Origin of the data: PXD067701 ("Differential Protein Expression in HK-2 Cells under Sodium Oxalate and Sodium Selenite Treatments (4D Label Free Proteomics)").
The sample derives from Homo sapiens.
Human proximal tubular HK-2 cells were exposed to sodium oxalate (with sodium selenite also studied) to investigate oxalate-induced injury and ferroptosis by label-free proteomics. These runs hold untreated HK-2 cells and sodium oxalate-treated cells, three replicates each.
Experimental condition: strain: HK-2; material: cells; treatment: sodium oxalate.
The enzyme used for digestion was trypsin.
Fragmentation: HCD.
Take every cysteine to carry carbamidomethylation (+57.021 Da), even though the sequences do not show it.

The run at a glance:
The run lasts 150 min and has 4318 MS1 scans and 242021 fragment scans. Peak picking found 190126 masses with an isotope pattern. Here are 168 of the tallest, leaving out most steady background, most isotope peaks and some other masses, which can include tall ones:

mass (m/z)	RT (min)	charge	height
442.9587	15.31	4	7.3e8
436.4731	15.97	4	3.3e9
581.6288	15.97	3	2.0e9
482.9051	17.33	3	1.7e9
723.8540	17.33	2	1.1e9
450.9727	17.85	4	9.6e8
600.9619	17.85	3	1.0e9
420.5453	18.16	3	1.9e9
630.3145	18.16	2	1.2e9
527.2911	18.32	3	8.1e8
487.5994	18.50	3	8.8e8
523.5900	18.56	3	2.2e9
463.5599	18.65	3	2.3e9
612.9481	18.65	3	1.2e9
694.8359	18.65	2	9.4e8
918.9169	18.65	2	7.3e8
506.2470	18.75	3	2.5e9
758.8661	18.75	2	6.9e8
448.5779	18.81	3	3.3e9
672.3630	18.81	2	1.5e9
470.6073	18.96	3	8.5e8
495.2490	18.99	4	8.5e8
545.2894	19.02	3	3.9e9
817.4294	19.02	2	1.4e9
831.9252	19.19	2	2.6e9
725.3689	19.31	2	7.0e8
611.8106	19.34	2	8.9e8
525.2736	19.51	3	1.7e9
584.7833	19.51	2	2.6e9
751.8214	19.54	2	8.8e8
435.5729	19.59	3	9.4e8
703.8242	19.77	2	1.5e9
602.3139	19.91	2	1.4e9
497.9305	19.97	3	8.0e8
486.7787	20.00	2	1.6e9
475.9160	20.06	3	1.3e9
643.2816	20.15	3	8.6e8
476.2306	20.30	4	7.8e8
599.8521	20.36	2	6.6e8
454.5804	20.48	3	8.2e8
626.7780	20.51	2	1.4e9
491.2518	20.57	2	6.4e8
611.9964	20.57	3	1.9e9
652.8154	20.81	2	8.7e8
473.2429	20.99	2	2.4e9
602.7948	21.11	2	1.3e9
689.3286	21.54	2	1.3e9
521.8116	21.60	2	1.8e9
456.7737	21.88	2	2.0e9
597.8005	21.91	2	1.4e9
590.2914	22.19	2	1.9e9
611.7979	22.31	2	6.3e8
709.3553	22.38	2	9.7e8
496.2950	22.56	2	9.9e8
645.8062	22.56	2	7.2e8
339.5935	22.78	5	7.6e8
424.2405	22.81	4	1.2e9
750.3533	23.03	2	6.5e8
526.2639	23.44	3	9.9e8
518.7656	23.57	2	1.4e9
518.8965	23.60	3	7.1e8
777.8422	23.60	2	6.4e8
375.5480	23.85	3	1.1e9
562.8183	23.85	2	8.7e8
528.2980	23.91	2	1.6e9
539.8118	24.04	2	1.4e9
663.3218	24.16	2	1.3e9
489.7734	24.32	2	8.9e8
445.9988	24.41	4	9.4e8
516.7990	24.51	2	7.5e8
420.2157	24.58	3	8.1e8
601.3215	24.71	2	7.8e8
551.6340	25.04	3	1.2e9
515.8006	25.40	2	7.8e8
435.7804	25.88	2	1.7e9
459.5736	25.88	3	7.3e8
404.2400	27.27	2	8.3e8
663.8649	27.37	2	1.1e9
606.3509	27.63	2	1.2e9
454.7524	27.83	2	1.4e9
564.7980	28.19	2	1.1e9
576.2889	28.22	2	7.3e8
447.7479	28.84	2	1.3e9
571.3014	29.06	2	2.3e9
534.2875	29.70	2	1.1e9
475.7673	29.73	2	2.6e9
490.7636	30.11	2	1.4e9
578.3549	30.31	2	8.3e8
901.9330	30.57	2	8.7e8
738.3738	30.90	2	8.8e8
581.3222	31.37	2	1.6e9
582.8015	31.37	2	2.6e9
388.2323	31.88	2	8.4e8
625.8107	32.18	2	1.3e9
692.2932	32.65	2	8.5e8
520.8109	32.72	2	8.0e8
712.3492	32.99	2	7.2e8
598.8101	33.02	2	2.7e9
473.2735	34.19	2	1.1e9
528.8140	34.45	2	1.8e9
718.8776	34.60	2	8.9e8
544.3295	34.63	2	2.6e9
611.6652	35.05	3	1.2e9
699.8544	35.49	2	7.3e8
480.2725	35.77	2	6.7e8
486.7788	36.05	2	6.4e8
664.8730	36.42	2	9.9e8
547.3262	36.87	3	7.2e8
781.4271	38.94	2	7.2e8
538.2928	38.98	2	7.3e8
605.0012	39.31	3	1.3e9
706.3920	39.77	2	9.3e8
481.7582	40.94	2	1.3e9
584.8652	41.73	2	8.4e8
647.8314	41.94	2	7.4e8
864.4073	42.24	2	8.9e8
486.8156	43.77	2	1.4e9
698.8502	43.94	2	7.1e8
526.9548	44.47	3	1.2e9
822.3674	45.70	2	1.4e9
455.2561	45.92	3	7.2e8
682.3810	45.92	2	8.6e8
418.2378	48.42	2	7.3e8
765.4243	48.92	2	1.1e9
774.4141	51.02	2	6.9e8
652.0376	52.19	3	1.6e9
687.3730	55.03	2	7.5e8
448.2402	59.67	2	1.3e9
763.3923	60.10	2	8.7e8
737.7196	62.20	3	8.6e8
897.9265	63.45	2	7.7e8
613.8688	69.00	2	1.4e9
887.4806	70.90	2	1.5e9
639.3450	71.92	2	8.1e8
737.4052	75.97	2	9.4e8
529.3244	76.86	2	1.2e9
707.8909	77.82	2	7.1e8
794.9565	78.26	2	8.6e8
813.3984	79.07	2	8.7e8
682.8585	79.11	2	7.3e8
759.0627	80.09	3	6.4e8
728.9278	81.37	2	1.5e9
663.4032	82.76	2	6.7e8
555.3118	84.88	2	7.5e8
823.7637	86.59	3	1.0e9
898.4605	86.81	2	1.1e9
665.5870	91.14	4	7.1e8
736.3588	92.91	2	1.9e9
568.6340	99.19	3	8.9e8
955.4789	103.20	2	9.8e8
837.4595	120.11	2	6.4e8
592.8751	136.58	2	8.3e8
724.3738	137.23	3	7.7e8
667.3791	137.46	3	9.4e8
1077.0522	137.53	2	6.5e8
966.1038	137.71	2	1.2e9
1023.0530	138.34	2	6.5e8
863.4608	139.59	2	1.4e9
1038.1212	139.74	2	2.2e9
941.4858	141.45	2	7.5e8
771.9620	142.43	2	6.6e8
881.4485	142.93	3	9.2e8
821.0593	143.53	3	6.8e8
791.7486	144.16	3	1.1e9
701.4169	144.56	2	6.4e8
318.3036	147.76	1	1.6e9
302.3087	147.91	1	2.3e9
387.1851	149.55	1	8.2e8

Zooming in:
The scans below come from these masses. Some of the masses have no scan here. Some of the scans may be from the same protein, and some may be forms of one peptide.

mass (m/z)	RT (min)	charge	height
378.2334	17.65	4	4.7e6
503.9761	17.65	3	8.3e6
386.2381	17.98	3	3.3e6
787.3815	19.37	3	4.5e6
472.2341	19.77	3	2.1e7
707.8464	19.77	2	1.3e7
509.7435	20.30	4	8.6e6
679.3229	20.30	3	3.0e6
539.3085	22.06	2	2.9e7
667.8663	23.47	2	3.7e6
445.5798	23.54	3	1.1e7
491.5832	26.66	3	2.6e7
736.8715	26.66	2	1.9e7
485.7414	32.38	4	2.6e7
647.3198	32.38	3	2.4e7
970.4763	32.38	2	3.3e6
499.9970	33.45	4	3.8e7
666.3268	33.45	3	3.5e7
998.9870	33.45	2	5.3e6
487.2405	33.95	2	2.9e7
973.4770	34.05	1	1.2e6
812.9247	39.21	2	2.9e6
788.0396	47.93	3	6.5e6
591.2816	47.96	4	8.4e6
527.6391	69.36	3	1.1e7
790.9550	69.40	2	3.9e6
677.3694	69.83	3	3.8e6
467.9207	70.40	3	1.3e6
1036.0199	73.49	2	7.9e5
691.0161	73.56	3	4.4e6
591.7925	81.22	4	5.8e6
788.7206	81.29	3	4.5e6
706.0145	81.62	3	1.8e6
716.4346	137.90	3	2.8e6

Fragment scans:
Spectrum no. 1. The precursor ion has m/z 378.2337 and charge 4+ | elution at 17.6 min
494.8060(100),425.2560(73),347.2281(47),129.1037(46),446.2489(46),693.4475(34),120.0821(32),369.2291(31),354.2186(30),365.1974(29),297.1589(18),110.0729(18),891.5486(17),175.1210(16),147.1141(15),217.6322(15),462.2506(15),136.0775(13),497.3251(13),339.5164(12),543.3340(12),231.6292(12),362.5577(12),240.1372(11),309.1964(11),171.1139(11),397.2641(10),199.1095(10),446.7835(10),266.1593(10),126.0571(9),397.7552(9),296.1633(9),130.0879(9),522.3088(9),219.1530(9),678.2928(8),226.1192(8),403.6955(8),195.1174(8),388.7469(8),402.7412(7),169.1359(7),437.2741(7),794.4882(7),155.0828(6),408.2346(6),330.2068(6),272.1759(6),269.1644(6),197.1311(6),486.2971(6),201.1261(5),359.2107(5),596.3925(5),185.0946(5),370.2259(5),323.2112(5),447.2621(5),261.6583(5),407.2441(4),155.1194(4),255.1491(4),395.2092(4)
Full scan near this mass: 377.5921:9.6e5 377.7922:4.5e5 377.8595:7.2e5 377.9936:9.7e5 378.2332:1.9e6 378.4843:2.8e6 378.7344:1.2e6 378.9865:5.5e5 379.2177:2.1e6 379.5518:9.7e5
Candidate: KGPAAPPPTPVKPPR
Estimated probability: 99%
Not ruled out: -
From: Caveolae-associated protein 3 (CAVIN3, Q969G5)
Ion assignments:
175.1210  y1
272.1759  y2
369.2291  y3
497.3251  y4
596.3925  y5
693.4475  y6
347.2281  y6++
397.7552  y7++
891.5486  y8
494.8060  y9++
330.2068  y9+++
543.3340  y10++
362.5577  y10+++
354.2186  b4
425.2560  b5
522.3088  b6
261.6583  b6++
255.1491  y2-NH3
388.7469  y7-H2O++
437.2741  y8-H2O++
486.2971  y9-NH3++
407.2441  b5-H2O
155.0828  GP internal
169.1359  PV-CO internal
171.1139  PT-CO internal
197.1311  PV internal
199.1095  PT internal
226.1192  GPA internal
240.1372  PAA internal
296.1633  PPT internal
297.1589  GPAA internal
323.2112  KPP internal

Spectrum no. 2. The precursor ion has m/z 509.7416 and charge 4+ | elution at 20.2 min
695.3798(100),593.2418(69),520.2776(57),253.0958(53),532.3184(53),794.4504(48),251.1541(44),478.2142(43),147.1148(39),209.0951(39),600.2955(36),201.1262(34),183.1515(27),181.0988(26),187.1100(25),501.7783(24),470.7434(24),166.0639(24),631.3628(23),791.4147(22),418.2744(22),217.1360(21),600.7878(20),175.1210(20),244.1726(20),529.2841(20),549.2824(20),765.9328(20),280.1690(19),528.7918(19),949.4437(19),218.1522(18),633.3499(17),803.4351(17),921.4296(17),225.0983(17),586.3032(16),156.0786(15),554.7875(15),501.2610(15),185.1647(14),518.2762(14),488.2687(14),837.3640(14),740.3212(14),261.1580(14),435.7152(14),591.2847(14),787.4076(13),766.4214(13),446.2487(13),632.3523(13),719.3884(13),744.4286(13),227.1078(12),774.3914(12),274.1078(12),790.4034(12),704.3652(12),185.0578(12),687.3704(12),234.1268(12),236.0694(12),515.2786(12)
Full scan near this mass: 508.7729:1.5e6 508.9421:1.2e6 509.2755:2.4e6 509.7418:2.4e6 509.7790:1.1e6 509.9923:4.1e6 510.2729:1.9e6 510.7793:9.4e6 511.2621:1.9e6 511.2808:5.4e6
Candidate: IHTGDRPYVCPFDGCNK
Estimated probability: 99%
Not ruled out: -
From: Transcriptional repressor protein YY1 (YY1, P25490)
Ion assignments:
147.1148  y1
261.1580  y2
478.2142  y4
593.2418  y5
740.3212  y6
837.3640  y7
251.1541  b2
470.7434  b8++
520.2776  b9++
600.2955  b10++
591.2847  b10-H2O++
274.1078  TGD internal

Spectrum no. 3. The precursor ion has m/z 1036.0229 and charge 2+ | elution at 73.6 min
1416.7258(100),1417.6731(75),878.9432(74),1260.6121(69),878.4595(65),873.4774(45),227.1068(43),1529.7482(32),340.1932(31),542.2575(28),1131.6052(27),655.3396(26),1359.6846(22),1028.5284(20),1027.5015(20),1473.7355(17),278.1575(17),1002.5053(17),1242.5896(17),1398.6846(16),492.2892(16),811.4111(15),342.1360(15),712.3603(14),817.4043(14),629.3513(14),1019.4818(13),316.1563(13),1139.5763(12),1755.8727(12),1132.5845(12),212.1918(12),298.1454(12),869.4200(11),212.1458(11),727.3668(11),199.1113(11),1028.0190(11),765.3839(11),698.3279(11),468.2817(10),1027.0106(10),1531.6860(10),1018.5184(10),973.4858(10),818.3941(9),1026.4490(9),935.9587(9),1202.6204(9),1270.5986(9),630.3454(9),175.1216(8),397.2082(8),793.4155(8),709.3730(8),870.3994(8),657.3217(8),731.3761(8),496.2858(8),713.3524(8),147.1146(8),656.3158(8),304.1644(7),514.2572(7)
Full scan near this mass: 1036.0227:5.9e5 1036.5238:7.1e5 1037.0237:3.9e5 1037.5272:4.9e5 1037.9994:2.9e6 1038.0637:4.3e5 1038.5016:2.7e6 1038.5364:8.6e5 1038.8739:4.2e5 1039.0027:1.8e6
Candidate: LSDPELGVEEEPFHTIMK
Estimated probability: 99%
Not ruled out: -
From: Condensin complex subunit 1 (NCAPD2, Q15021)
Ion assignments:
147.1146  y1
278.1575  y2
492.2892  y4
629.3513  y5
873.4774  y7
1002.5053  y8
1260.6121  y10
1359.6846  y11
1416.7258  y12
765.3839  y13++
1755.8727  y15
878.4595  y15++
935.9587  y16++
316.1563  b3
542.2575  b5
655.3396  b6
712.3603  b7
1242.5896  y10-H2O
1398.6846  y12-H2O
298.1454  b3-H2O
793.4155  b8-H2O
514.2572  a5
1027.0106  p-H2O++
1027.5015  p-NH3++
340.1932  PEL internal
342.1360  DPE internal
496.2858  PELGV internal
727.3668  PFHTIM internal

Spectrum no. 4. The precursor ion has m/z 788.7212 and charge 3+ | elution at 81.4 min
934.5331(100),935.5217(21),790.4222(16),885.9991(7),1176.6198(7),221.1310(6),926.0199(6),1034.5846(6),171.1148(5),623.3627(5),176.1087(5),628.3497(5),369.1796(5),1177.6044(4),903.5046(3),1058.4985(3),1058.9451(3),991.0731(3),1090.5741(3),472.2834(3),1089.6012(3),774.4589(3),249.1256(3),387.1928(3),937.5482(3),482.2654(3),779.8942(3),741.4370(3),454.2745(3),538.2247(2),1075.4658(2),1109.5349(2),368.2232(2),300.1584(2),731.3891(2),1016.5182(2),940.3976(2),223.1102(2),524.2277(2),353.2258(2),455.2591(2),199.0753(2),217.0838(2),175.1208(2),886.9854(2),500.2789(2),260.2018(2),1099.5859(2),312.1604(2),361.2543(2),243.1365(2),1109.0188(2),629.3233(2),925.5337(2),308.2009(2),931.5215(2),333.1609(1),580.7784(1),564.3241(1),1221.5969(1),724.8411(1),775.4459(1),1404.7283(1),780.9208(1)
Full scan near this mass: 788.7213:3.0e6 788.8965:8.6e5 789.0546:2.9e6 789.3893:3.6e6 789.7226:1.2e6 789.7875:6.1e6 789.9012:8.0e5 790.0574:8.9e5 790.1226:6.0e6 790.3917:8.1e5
Candidate: FTDDDKTDHLSWEWNLTIK
Estimated probability: 90%
Not ruled out: -
From: Rho GDP-dissociation inhibitor 1 (ARHGDIA, P52565)
Ion assignments:
260.2018  y2
361.2543  y3
774.4589  y6
903.5046  y7
1089.6012  y8
1176.6198  y9
1058.4985  y17++
1109.0188  y18++
249.1256  b2
538.2247  b9++
1109.5349  b18++
221.1310  a2

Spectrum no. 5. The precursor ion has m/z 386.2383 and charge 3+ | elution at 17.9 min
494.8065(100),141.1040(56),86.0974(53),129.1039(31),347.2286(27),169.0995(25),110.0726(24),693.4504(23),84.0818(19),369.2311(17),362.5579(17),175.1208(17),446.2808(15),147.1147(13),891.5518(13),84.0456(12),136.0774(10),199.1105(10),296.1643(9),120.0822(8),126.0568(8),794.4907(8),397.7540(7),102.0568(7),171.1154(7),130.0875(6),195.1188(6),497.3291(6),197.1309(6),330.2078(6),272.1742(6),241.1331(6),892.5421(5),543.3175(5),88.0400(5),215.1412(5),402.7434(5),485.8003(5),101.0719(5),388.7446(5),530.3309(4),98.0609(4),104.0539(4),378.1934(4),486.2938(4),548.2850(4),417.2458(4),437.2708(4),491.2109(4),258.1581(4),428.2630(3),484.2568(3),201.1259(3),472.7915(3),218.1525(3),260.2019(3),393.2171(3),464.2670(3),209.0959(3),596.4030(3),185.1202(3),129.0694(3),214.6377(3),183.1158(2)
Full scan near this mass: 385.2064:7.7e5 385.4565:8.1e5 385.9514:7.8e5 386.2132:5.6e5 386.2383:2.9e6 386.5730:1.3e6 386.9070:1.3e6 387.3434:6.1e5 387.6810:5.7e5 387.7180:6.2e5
Against scan 1, this peptide measures about 353.21 Da lighter. The peaks in common include scan 1's y5, y6, y6++, y7++, y8, y9++, y9+++ and y10+++. Shifted by that mass: scan 1's b6 to 169.0995 (b2 here).
Candidate: APPPTPVKPPR
Estimated probability: 99%
Not ruled out: -
From: Caveolae-associated protein 3 (CAVIN3, Q969G5)
Ion assignments:
175.1208  y1
272.1742  y2
369.2311  y3
185.1202  y3++
497.3291  y4
596.4030  y5
693.4504  y6
347.2286  y6++
794.4907  y7
397.7540  y7++
891.5518  y8
446.2808  y8++
494.8065  y9++
330.2078  y9+++
362.5579  y10+++
169.0995  b2
388.7446  y7-H2O++
437.2708  y8-H2O++
485.8003  y9-H2O++
486.2938  y9-NH3++
141.1040  a2
171.1154  PT-CO internal
197.1309  PV internal
199.1105  PT internal
296.1643  PPT internal
393.2171  PPPT internal
84.0818  immonium K-NH3

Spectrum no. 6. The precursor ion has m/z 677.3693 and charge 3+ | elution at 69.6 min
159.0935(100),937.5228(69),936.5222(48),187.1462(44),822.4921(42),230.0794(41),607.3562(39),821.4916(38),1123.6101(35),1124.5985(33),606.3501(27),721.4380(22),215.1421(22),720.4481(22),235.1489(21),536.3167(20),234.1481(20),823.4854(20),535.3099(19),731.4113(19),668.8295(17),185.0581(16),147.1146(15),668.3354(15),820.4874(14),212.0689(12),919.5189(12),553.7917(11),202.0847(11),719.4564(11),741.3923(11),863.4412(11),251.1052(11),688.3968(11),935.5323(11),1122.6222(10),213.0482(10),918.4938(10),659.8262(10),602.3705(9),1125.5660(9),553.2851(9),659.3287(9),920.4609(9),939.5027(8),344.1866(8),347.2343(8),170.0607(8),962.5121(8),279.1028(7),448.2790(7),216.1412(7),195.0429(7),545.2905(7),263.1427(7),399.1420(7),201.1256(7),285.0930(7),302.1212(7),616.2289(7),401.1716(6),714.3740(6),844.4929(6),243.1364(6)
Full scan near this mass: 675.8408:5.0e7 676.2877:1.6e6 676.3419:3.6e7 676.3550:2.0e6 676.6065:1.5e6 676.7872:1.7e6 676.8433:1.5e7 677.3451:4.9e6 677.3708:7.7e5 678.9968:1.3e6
Candidate: TITLEVEPSDTIENVKAK(carb)
Estimated probability: 20%
Not ruled out: TITLEVEPSDTIENVK(carb)AK [20%]; anything else [60%]
From: Ubiquitin-ribosomal protein eS31 fusion protein (RPS27A, P62979) (or a close relative), if the peptide is right
Ion assignments (best match):
602.3705  y5
731.4113  y6
844.4929  y7
215.1421  b2
714.3740  y6-NH3
187.1462  a2

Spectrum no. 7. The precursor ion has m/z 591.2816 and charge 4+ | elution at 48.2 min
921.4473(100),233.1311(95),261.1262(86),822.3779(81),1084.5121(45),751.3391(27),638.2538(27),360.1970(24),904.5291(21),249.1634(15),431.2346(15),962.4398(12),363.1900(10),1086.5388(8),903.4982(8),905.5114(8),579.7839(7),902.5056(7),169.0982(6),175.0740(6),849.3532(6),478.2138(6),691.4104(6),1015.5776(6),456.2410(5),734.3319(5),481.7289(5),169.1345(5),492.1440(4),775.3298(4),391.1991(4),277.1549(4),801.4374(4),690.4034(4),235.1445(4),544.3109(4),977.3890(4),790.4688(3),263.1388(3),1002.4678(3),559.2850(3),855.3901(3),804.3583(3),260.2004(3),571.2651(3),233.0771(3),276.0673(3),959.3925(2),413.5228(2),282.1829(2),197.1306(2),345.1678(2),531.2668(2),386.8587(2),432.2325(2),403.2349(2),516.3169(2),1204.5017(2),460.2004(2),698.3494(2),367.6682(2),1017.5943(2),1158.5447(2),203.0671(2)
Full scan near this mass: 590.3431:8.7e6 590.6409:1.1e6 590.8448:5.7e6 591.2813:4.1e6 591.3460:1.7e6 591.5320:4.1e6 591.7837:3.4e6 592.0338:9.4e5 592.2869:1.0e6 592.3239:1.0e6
Candidate: DSFDDRGPSLNPVLDYDHGSR
Estimated probability: 90%
Not ruled out: -
From: Matrin-3 (MATR3, P43243)
Ion assignments:
456.2410  y4
571.2651  y5
734.3319  y6
367.6682  y6++
849.3532  y7
962.4398  y8
481.7289  y8++
531.2668  y9++
1158.5447  y10
579.7839  y10++
386.8587  y10+++
203.0671  b2
977.3890  b9
1204.5017  b11
959.3925  b9-H2O
175.0740  a2

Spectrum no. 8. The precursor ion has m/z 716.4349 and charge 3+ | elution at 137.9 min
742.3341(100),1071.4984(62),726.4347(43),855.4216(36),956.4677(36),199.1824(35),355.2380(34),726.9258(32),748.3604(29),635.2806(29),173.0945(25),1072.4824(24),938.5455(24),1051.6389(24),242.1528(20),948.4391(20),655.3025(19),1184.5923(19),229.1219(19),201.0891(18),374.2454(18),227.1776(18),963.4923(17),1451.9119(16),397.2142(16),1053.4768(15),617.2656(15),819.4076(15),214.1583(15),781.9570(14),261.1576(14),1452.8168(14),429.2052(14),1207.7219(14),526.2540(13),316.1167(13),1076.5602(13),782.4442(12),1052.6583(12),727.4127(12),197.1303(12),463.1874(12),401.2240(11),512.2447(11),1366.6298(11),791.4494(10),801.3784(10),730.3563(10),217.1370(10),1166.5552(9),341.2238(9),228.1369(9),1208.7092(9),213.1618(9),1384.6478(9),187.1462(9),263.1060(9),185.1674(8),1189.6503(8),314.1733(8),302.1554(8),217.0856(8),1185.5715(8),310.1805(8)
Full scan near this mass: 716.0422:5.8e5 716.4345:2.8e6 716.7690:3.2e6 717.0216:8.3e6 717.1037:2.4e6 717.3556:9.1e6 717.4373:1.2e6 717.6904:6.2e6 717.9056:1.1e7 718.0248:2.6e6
Candidate: LLQLVEPFGVISNHLILNK
Estimated probability: 90%
Not ruled out: -
From: Matrin-3 (MATR3, P43243)
Ion assignments:
261.1576  y2
374.2454  y3
938.5455  y8
1051.6389  y9
1207.7219  y11
726.4347  y13++
227.1776  b2
355.2380  b3
781.9570  y14-H2O++
782.4442  y14-NH3++
199.1824  a2
302.1554  PFG internal
341.2238  QLV internal
401.2240  PFGV internal

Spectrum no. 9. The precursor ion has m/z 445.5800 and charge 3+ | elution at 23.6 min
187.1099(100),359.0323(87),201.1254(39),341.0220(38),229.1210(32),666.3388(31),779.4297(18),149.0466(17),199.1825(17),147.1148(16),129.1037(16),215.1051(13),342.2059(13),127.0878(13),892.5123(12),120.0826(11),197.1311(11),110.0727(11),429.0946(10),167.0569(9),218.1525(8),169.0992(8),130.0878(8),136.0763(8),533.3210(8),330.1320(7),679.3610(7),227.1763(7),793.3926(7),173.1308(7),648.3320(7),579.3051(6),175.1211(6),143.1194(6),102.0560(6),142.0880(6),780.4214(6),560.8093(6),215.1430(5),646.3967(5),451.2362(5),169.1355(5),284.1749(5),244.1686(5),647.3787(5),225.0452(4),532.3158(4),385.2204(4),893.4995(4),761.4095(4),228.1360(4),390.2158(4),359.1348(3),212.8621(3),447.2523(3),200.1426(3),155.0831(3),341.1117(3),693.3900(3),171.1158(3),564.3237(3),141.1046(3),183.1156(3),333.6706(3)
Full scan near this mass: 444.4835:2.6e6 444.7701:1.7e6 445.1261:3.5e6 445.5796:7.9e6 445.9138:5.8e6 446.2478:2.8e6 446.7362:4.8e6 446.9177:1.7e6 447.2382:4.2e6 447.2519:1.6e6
Candidate: DVDILISGHTHK
Estimated probability: 99%
Not ruled out: -
From: Vacuolar protein sorting-associated protein 29 (VPS29, Q9UBQ0)
Ion assignments:
147.1148  y1
284.1749  y2
385.2204  y3
579.3051  y5
666.3388  y6
333.6706  y6++
779.4297  y7
390.2158  y7++
892.5123  y8
560.8093  y10++
215.1051  b2
330.1320  b3
129.1037  y1-H2O
130.0878  y1-NH3
648.3320  y6-H2O
761.4095  y7-H2O
187.1099  a2
342.2059  DIL internal
110.0727  immonium H

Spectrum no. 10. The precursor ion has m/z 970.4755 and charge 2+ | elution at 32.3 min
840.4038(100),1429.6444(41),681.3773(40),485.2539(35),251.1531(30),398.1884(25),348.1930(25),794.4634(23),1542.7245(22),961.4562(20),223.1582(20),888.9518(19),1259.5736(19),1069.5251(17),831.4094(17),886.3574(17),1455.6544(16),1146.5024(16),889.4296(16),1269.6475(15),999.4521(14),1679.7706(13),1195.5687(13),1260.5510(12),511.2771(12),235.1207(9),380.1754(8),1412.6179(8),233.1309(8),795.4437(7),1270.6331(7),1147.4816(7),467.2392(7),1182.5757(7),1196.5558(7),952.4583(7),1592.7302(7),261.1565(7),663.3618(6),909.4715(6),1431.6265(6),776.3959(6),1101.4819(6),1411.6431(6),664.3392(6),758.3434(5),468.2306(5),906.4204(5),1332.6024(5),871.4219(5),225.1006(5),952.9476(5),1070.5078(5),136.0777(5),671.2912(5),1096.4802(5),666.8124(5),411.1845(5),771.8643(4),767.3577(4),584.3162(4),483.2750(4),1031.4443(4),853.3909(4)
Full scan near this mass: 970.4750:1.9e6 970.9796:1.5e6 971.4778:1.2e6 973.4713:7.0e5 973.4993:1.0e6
Candidate: YPHLCSICDLPVHSNK
Estimated probability: 99%
Not ruled out: -
From: Matrin-3 (MATR3, P43243)
Ion assignments:
261.1565  y2
348.1930  y3
485.2539  y4
584.3162  y5
681.3773  y6
794.4634  y7
909.4715  y8
1069.5251  y9
1182.5757  y10
1269.6475  y11
1429.6444  y12
1542.7245  y13
771.8643  y13++
398.1884  b3
671.2912  b5
758.3434  b6
871.4219  b7
1031.4443  b8
1259.5736  b10
1455.6544  b12
1592.7302  b13
1679.7706  b14
840.4038  b14++
467.2392  y4-H2O
663.3618  y6-H2O
664.3392  y6-NH3
1411.6431  y12-H2O
1412.6179  y12-NH3
831.4094  y14-H2O++
380.1754  b3-H2O
853.3909  b7-H2O
233.1309  a2
961.4562  p-H2O++
223.1582  HL-CO internal
225.1006  HS internal
235.1207  PH internal
251.1531  HL internal
411.1845  HLC internal
136.0777  immonium Y

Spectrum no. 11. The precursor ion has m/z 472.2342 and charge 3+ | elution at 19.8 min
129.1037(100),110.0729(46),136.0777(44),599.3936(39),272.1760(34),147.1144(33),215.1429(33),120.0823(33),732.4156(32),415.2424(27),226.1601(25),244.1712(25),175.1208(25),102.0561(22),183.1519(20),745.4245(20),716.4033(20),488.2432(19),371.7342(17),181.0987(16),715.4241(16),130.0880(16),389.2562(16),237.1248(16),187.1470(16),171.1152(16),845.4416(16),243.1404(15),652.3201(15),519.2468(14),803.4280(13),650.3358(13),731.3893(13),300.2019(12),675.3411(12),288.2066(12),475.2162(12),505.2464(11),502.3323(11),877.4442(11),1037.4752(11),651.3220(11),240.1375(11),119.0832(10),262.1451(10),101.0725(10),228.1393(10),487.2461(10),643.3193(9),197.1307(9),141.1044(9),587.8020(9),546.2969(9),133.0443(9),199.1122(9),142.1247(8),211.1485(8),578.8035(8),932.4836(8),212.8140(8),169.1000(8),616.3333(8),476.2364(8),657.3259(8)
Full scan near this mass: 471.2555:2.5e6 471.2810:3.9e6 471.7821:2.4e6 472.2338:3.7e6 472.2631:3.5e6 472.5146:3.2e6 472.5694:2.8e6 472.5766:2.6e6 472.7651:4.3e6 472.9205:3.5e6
Candidate: LTYCFNKPEDK
Estimated probability: 99%
Not ruled out: -
From: Ubiquitin-ribosomal protein eS31 fusion protein (RPS27A, P62979)
Ion assignments:
147.1144  y1
262.1451  y2
488.2432  y4
616.3333  y5
877.4442  y7
1037.4752  y8
519.2468  y8++
215.1429  b2
129.1037  y1-H2O
130.0880  y1-NH3
197.1307  b2-H2O
187.1470  a2
102.0561  immonium E
120.0823  immonium F
133.0443  immonium C(cam)
136.0777  immonium Y

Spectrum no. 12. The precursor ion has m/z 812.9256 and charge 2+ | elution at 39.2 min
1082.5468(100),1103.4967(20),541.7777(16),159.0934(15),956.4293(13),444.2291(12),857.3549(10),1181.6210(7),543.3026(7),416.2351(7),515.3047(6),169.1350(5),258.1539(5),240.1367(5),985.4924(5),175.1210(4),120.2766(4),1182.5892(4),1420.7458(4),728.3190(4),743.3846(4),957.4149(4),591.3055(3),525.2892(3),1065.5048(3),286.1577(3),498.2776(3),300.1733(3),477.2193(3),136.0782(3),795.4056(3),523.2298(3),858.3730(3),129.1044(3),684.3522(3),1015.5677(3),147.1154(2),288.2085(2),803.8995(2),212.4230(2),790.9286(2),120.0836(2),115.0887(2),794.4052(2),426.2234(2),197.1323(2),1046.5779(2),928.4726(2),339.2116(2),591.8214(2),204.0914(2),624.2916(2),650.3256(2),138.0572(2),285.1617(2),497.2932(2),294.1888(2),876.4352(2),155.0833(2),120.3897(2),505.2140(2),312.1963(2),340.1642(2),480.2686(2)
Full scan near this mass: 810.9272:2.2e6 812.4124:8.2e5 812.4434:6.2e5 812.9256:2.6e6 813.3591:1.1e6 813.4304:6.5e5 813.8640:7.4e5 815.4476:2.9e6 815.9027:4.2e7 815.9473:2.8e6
Candidate: GSLWVPGGQGGSGNPVR
Estimated probability: 90%
Not ruled out: -
From: Antigen peptide transporter 1 (TAP1, Q03518)
Ion assignments:
175.1210  y1
743.3846  y8
928.4726  y10
985.4924  y11
1082.5468  y12
541.7777  y12++
1181.6210  y13
591.3055  y13++
684.3522  y14++
444.2291  b4
543.3026  b5
240.1367  b3-H2O
426.2234  b4-H2O
525.2892  b5-H2O
416.2351  a4
515.3047  a5
155.0833  PG internal
169.1350  VP-CO internal
197.1323  VP internal
286.1577  WV internal
300.1733  LW internal
340.1642  PGGQ internal
159.0934  immonium W

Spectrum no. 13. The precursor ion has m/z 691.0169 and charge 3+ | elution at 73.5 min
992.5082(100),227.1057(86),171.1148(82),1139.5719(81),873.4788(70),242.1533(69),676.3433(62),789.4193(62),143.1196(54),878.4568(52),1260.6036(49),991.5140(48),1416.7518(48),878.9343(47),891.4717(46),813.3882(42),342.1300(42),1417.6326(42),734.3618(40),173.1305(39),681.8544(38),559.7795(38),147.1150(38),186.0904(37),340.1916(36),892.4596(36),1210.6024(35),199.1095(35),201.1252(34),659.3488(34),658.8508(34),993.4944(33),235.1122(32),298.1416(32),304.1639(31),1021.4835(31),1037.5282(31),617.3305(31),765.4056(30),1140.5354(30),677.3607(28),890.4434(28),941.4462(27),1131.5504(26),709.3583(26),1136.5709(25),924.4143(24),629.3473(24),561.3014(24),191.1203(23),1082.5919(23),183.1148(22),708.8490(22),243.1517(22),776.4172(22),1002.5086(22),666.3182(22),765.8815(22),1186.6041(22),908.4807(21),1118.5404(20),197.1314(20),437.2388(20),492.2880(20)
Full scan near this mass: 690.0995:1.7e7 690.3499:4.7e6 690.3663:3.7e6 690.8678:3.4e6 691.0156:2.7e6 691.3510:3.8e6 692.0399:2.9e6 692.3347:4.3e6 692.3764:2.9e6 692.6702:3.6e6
Same neutral mass as scan 3, in a different charge state and at about the same time. The peaks in common include scan 3's y1, y4, y5, y7, y8 and y10.
Candidate: LSDPELGVEEEPFHTIMK
Estimated probability: 99%
Not ruled out: -
From: Condensin complex subunit 1 (NCAPD2, Q15021)
Ion assignments:
147.1150  y1
492.2880  y4
629.3473  y5
776.4172  y6
873.4788  y7
437.2388  y7++
1002.5086  y8
1131.5504  y9
1260.6036  y10
708.8490  y12++
201.1252  b2
183.1148  b2-H2O
298.1416  b3-H2O
173.1305  a2

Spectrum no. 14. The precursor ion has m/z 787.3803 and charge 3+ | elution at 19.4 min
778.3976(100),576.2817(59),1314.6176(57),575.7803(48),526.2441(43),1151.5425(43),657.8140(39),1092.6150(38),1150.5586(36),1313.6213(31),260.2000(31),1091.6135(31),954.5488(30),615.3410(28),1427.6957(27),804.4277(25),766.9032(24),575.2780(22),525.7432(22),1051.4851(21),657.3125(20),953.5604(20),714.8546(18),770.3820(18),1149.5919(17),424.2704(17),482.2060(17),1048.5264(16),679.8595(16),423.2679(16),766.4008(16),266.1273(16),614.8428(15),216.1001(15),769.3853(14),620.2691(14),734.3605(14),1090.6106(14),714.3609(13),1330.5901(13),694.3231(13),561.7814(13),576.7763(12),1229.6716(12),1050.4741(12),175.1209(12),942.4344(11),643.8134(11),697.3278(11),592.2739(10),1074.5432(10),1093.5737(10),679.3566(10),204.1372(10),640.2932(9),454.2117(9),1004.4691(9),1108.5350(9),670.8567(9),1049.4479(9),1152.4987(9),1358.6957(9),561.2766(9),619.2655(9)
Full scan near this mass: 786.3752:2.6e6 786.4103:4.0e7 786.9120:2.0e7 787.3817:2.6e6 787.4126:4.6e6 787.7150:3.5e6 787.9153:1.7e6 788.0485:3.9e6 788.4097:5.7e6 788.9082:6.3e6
Candidate: HQLVHTGEKPFQCTFEGCGK
Estimated probability: 55%
Not ruled out: anything else [45%]
From: Transcriptional repressor protein YY1 (YY1, P25490) (or a close relative), if the peptide is right
Ion assignments:
204.1372  y2
266.1273  b2
615.3410  b5

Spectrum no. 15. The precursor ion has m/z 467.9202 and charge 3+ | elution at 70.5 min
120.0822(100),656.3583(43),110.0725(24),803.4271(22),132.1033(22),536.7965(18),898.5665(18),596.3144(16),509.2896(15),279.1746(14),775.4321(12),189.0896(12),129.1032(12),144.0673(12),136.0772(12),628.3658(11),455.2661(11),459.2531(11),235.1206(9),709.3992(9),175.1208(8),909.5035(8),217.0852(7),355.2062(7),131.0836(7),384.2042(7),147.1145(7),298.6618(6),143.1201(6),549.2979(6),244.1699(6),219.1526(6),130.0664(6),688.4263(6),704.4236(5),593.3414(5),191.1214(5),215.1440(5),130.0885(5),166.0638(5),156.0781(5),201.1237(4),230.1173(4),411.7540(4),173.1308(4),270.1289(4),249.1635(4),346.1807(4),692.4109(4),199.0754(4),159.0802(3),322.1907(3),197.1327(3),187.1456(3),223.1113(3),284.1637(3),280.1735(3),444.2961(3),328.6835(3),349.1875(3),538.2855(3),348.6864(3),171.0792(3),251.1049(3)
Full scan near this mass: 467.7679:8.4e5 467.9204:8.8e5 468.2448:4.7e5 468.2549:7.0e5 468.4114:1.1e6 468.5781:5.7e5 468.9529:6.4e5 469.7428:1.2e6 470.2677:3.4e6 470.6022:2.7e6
Candidate: DTIYSILHHFR
Estimated probability: 99%
Not ruled out: -
From: Condensin complex subunit 1 (NCAPD2, Q15021)
Ion assignments:
175.1208  y1
322.1907  y2
459.2531  y3
596.3144  y4
298.6618  y4++
709.3992  y5
355.2062  y5++
455.2661  y7++
536.7965  y8++
593.3414  y9++
217.0852  b2
199.0754  b2-H2O
189.0896  a2
110.0725  immonium H
120.0822  immonium F
136.0772  immonium Y

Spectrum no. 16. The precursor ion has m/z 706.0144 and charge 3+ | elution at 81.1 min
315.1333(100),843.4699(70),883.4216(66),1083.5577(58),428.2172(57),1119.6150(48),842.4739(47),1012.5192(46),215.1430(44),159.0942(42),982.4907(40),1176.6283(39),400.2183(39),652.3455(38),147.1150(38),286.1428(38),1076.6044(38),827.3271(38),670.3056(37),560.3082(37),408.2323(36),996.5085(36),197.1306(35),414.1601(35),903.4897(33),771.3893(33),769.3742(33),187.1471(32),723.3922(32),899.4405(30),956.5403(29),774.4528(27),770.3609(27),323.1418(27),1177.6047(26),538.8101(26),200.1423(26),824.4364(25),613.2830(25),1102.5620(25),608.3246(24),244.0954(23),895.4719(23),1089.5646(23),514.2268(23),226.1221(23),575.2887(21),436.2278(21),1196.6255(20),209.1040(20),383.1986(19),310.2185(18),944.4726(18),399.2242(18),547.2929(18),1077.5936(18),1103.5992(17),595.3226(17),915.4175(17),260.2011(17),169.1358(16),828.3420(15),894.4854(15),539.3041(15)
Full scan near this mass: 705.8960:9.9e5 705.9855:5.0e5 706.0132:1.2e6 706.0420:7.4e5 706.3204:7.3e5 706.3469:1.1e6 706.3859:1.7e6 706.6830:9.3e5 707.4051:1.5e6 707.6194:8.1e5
Relative to scan 4, this peptide measures about 248.12 Da lighter. Shared peaks include that scan's y2, y6, y7 and y9. Shifted by that mass, divided by the ion's charge: that scan's b9++ to 414.1601 (b7++ here).
Candidate: DDDKTDHLSWEWNLTIK
Estimated probability: 99%
Not ruled out: -
From: Rho GDP-dissociation inhibitor 1 (ARHGDIA, P52565)
Ion assignments:
147.1150  y1
260.2011  y2
774.4528  y6
903.4897  y7
1089.5646  y8
1176.6283  y9
771.3893  y12++
827.3271  b7
414.1601  b7++
514.2268  b9++
159.0942  immonium W

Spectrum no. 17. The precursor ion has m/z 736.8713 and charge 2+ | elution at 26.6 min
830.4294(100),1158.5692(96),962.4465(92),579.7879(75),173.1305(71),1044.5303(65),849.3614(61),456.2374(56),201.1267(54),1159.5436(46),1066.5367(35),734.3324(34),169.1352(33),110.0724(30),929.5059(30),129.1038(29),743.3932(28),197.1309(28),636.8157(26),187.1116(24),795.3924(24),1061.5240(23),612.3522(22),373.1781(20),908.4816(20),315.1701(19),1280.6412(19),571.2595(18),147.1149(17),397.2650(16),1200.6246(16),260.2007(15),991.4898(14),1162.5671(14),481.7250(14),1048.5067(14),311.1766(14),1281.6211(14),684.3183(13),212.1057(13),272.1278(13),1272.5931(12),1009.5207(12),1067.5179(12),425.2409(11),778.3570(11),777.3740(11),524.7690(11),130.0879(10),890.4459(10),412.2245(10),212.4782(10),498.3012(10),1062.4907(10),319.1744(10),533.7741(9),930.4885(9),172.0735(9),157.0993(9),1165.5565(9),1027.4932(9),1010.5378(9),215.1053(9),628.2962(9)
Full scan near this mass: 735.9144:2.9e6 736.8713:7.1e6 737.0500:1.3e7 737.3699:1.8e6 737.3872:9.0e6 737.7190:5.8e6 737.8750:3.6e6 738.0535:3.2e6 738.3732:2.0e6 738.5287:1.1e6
Compared with scan 7, this peptide measures about 889.37 Da lighter. Shared peaks include scan 7's y4, y5, y6, y7, y8, y8++, y10 and y10++.
Candidate: SLNPVLDYDHGSR
Estimated probability: 99%
Not ruled out: -
From: Matrin-3 (MATR3, P43243)
Ion assignments:
319.1744  y3
456.2374  y4
571.2595  y5
734.3324  y6
849.3614  y7
962.4465  y8
481.7250  y8++
1061.5240  y9
1158.5692  y10
579.7879  y10++
636.8157  y11++
201.1267  b2
315.1701  b3
412.2245  b4
628.2962  y11-NH3++
173.1305  a2
169.1352  PV-CO internal
197.1309  PV internal
212.1057  NP internal
311.1766  NPV internal
110.0724  immonium H

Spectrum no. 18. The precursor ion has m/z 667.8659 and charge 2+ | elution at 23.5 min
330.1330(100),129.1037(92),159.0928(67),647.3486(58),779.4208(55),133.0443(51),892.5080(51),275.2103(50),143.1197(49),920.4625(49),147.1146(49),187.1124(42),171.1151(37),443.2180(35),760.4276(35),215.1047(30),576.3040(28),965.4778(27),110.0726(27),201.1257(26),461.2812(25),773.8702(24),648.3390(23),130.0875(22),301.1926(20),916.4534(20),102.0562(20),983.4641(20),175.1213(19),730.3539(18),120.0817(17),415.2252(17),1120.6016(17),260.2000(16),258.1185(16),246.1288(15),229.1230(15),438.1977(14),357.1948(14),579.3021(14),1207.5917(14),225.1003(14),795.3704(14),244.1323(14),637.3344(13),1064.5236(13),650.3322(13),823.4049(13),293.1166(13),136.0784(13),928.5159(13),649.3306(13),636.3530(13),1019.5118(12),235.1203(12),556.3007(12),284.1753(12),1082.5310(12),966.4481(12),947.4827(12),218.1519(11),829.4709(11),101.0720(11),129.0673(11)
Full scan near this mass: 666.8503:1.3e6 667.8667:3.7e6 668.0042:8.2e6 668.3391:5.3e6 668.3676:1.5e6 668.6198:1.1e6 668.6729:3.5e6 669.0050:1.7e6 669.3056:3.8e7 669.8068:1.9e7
The same neutral mass as scan 9, at another charge and at about the same time. The peaks in common include scan 9's b2, b3, y1, y2, y5, y7 and y8.
Candidate: DVDILISGHTHK
Estimated probability: 99%
Not ruled out: -
From: Vacuolar protein sorting-associated protein 29 (VPS29, Q9UBQ0)
Ion assignments:
147.1146  y1
284.1753  y2
579.3021  y5
779.4208  y7
892.5080  y8
1120.6016  y10
215.1047  b2
330.1330  b3
443.2180  b4
556.3007  b5
129.1037  y1-H2O
130.0875  y1-NH3
648.3390  y6-H2O
187.1124  a2
415.2252  a4
110.0726  immonium H

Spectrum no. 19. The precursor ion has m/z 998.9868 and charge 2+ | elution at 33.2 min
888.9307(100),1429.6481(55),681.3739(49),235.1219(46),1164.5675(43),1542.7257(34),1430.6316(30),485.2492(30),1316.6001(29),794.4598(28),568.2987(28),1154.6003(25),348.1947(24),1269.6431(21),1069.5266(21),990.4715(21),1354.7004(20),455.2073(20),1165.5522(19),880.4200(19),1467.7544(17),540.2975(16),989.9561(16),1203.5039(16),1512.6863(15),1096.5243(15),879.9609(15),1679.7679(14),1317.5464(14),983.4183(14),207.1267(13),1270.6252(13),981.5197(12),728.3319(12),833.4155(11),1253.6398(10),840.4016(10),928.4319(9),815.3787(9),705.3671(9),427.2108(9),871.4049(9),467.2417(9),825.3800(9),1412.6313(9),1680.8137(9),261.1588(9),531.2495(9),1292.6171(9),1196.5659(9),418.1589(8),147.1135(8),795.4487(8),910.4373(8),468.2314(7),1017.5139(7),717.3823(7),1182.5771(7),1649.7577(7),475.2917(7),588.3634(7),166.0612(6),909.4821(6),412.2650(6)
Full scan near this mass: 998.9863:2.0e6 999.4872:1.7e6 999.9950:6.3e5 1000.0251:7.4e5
Against scan 10, the neutral mass is about 57.02 Da heavier. Shared peaks include that scan's y6, y7, y8, y9, y10, y11, y12 and y13. Shifted by that mass: scan 10's b3 to 455.2073 (b4 here), b7 to 928.4319 (b8 here), b10 to 1316.6001 (b11 here), b12 to 1512.6863 (b13 here), b13 to 1649.7577 (b14 here).
Candidate: GYPHLCSICDLPVHSNK
Estimated probability: 99%
Not ruled out: -
From: Matrin-3 (MATR3, P43243)
Ion assignments:
147.1135  y1
261.1588  y2
485.2492  y4
681.3739  y6
794.4598  y7
909.4821  y8
1069.5266  y9
1182.5771  y10
1269.6431  y11
1429.6481  y12
1542.7257  y13
1679.7679  y14
840.4016  y14++
888.9307  y15++
455.2073  b4
568.2987  b5
728.3319  b6
928.4319  b8
1203.5039  b10
1316.6001  b11
1512.6863  b13
1649.7577  b14
825.3800  b14++
467.2417  y4-H2O
1164.5675  y10-H2O
1165.5522  y10-NH3
1412.6313  y12-NH3
880.4200  y15-NH3++
910.4373  b8-H2O
427.2108  a4
540.2975  a5
989.9561  p-H2O++
990.4715  p-NH3++
207.1267  PH-CO internal
235.1219  PH internal

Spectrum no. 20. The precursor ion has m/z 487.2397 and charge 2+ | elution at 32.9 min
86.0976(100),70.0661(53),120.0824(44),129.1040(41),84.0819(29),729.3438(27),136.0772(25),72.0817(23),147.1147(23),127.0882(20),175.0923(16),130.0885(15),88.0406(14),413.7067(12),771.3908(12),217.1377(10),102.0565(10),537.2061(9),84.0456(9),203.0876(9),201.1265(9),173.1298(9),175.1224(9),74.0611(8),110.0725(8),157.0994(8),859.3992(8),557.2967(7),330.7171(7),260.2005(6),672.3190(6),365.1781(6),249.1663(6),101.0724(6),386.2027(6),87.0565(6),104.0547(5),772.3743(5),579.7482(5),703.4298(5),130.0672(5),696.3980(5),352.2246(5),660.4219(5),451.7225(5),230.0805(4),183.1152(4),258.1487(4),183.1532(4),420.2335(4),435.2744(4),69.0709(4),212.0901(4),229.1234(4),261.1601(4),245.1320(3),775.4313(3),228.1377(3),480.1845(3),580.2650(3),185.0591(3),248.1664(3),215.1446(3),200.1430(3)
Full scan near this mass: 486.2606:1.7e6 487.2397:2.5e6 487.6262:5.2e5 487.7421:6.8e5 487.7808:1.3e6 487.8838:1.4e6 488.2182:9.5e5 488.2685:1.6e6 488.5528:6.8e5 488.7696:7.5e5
Candidate: AMVDHCLK
Estimated probability: 99%
Not ruled out: -
From: Matrin-3 (MATR3, P43243)
Ion assignments:
147.1147  y1
260.2005  y2
420.2335  y3
557.2967  y4
672.3190  y5
771.3908  y6
386.2027  y6++
451.7225  y7++
203.0876  b2
129.1040  y1-H2O
130.0885  y1-NH3
175.0923  a2
72.0817  immonium V
84.0819  immonium K-NH3
86.0976  immonium L/I
88.0406  immonium D
104.0547  immonium M
110.0725  immonium H

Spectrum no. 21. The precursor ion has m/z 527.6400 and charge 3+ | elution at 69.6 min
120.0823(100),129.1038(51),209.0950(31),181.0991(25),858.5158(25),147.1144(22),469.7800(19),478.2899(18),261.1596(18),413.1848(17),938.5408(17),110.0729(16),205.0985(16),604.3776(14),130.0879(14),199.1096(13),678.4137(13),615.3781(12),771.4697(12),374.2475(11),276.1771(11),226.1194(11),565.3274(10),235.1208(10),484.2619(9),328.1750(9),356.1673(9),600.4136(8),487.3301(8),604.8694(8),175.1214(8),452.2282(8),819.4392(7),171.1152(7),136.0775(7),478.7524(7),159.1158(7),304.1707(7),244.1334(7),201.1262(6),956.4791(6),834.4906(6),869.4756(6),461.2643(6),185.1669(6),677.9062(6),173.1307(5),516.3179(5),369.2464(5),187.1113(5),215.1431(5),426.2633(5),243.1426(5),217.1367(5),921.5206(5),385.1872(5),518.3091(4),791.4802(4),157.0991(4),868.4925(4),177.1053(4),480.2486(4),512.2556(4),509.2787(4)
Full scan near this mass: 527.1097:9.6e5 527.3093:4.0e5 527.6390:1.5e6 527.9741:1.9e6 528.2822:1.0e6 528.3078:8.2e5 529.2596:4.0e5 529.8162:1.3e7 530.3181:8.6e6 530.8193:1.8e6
Candidate: EPFGVISNHLILNK
Estimated probability: 99%
Not ruled out: -
From: Matrin-3 (MATR3, P43243)
Ion assignments:
147.1144  y1
261.1596  y2
374.2475  y3
487.3301  y4
600.4136  y5
369.2464  y6++
426.2633  y7++
469.7800  y8++
677.9062  y12++
129.1038  y1-H2O
130.0879  y1-NH3
244.1334  y2-NH3
834.4906  y7-NH3
921.5206  y8-NH3
461.2643  y8-NH3++
209.0950  b2-H2O
356.1673  b3-H2O
413.1848  b4-H2O
512.2556  b5-H2O
199.1096  a2
157.0991  GV internal
173.1307  IS-CO internal
177.1053  FG-CO internal
201.1262  IS internal
205.0985  FG internal
304.1707  FGV internal
452.2282  ISNH internal
110.0729  immonium H
120.0823  immonium F

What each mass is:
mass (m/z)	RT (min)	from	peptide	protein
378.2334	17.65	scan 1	KGPAAPPPTPVKPPR	CAVIN3
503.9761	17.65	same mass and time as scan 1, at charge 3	KGPAAPPPTPVKPPR	CAVIN3
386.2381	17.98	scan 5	APPPTPVKPPR	CAVIN3
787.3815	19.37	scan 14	HQLVHTGEKPFQCTFEGCGK (uncertain)	YY1 (or a close relative), if the peptide is right
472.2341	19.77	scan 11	LTYCFNKPEDK	RPS27A
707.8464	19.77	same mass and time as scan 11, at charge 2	LTYCFNKPEDK	RPS27A
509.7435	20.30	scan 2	IHTGDRPYVCPFDGCNK	YY1
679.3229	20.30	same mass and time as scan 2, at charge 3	IHTGDRPYVCPFDGCNK	YY1
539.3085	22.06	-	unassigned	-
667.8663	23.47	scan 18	DVDILISGHTHK	VPS29
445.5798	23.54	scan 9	DVDILISGHTHK	VPS29
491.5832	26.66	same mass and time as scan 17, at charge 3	SLNPVLDYDHGSR	MATR3
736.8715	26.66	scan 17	SLNPVLDYDHGSR	MATR3
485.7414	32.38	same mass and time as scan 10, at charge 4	YPHLCSICDLPVHSNK	MATR3
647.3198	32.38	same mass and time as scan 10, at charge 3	YPHLCSICDLPVHSNK	MATR3
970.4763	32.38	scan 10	YPHLCSICDLPVHSNK	MATR3
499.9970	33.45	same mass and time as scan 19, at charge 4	GYPHLCSICDLPVHSNK	MATR3
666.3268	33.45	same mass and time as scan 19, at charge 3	GYPHLCSICDLPVHSNK	MATR3
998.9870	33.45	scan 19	GYPHLCSICDLPVHSNK	MATR3
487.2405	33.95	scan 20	AMVDHCLK	MATR3
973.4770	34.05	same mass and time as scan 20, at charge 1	AMVDHCLK	MATR3
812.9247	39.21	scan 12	GSLWVPGGQGGSGNPVR	TAP1
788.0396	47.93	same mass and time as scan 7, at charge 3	DSFDDRGPSLNPVLDYDHGSR	MATR3
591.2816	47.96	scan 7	DSFDDRGPSLNPVLDYDHGSR	MATR3
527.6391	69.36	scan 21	EPFGVISNHLILNK	MATR3
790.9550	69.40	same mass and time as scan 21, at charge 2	EPFGVISNHLILNK	MATR3
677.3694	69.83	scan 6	TITLEVEPSDTIENVKAK(carb) (only a guess)	RPS27A (or a close relative), if the peptide is right
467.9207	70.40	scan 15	DTIYSILHHFR	NCAPD2
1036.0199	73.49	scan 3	LSDPELGVEEEPFHTIMK	NCAPD2
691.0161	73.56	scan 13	LSDPELGVEEEPFHTIMK	NCAPD2
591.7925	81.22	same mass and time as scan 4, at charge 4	FTDDDKTDHLSWEWNLTIK	ARHGDIA
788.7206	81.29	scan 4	FTDDDKTDHLSWEWNLTIK	ARHGDIA
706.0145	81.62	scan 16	DDDKTDHLSWEWNLTIK	ARHGDIA
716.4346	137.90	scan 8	LLQLVEPFGVISNHLILNK	MATR3

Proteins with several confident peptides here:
- Scans 1 and 5: 2 peptides of Caveolae-associated protein 3 (CAVIN3, Q969G5). These scans cover residues 197-211 of its 261 residues.
- Scans 3, 13 and 15: 2 peptides of Condensin complex subunit 1 (NCAPD2, Q15021). These scans cover residues 61-71 and 1174-1191 of its 1401 residues.
- Scans 4 and 16: 2 peptides of Rho GDP-dissociation inhibitor 1 (ARHGDIA, P52565). These scans cover residues 181-199 of its 204 residues.
- Scans 7, 8, 10, 17, 19, 20 and 21: 7 peptides of Matrin-3 (MATR3, P43243). These scans cover residues 187-207, 288-304, 415-433 and 547-554 of its 847 residues.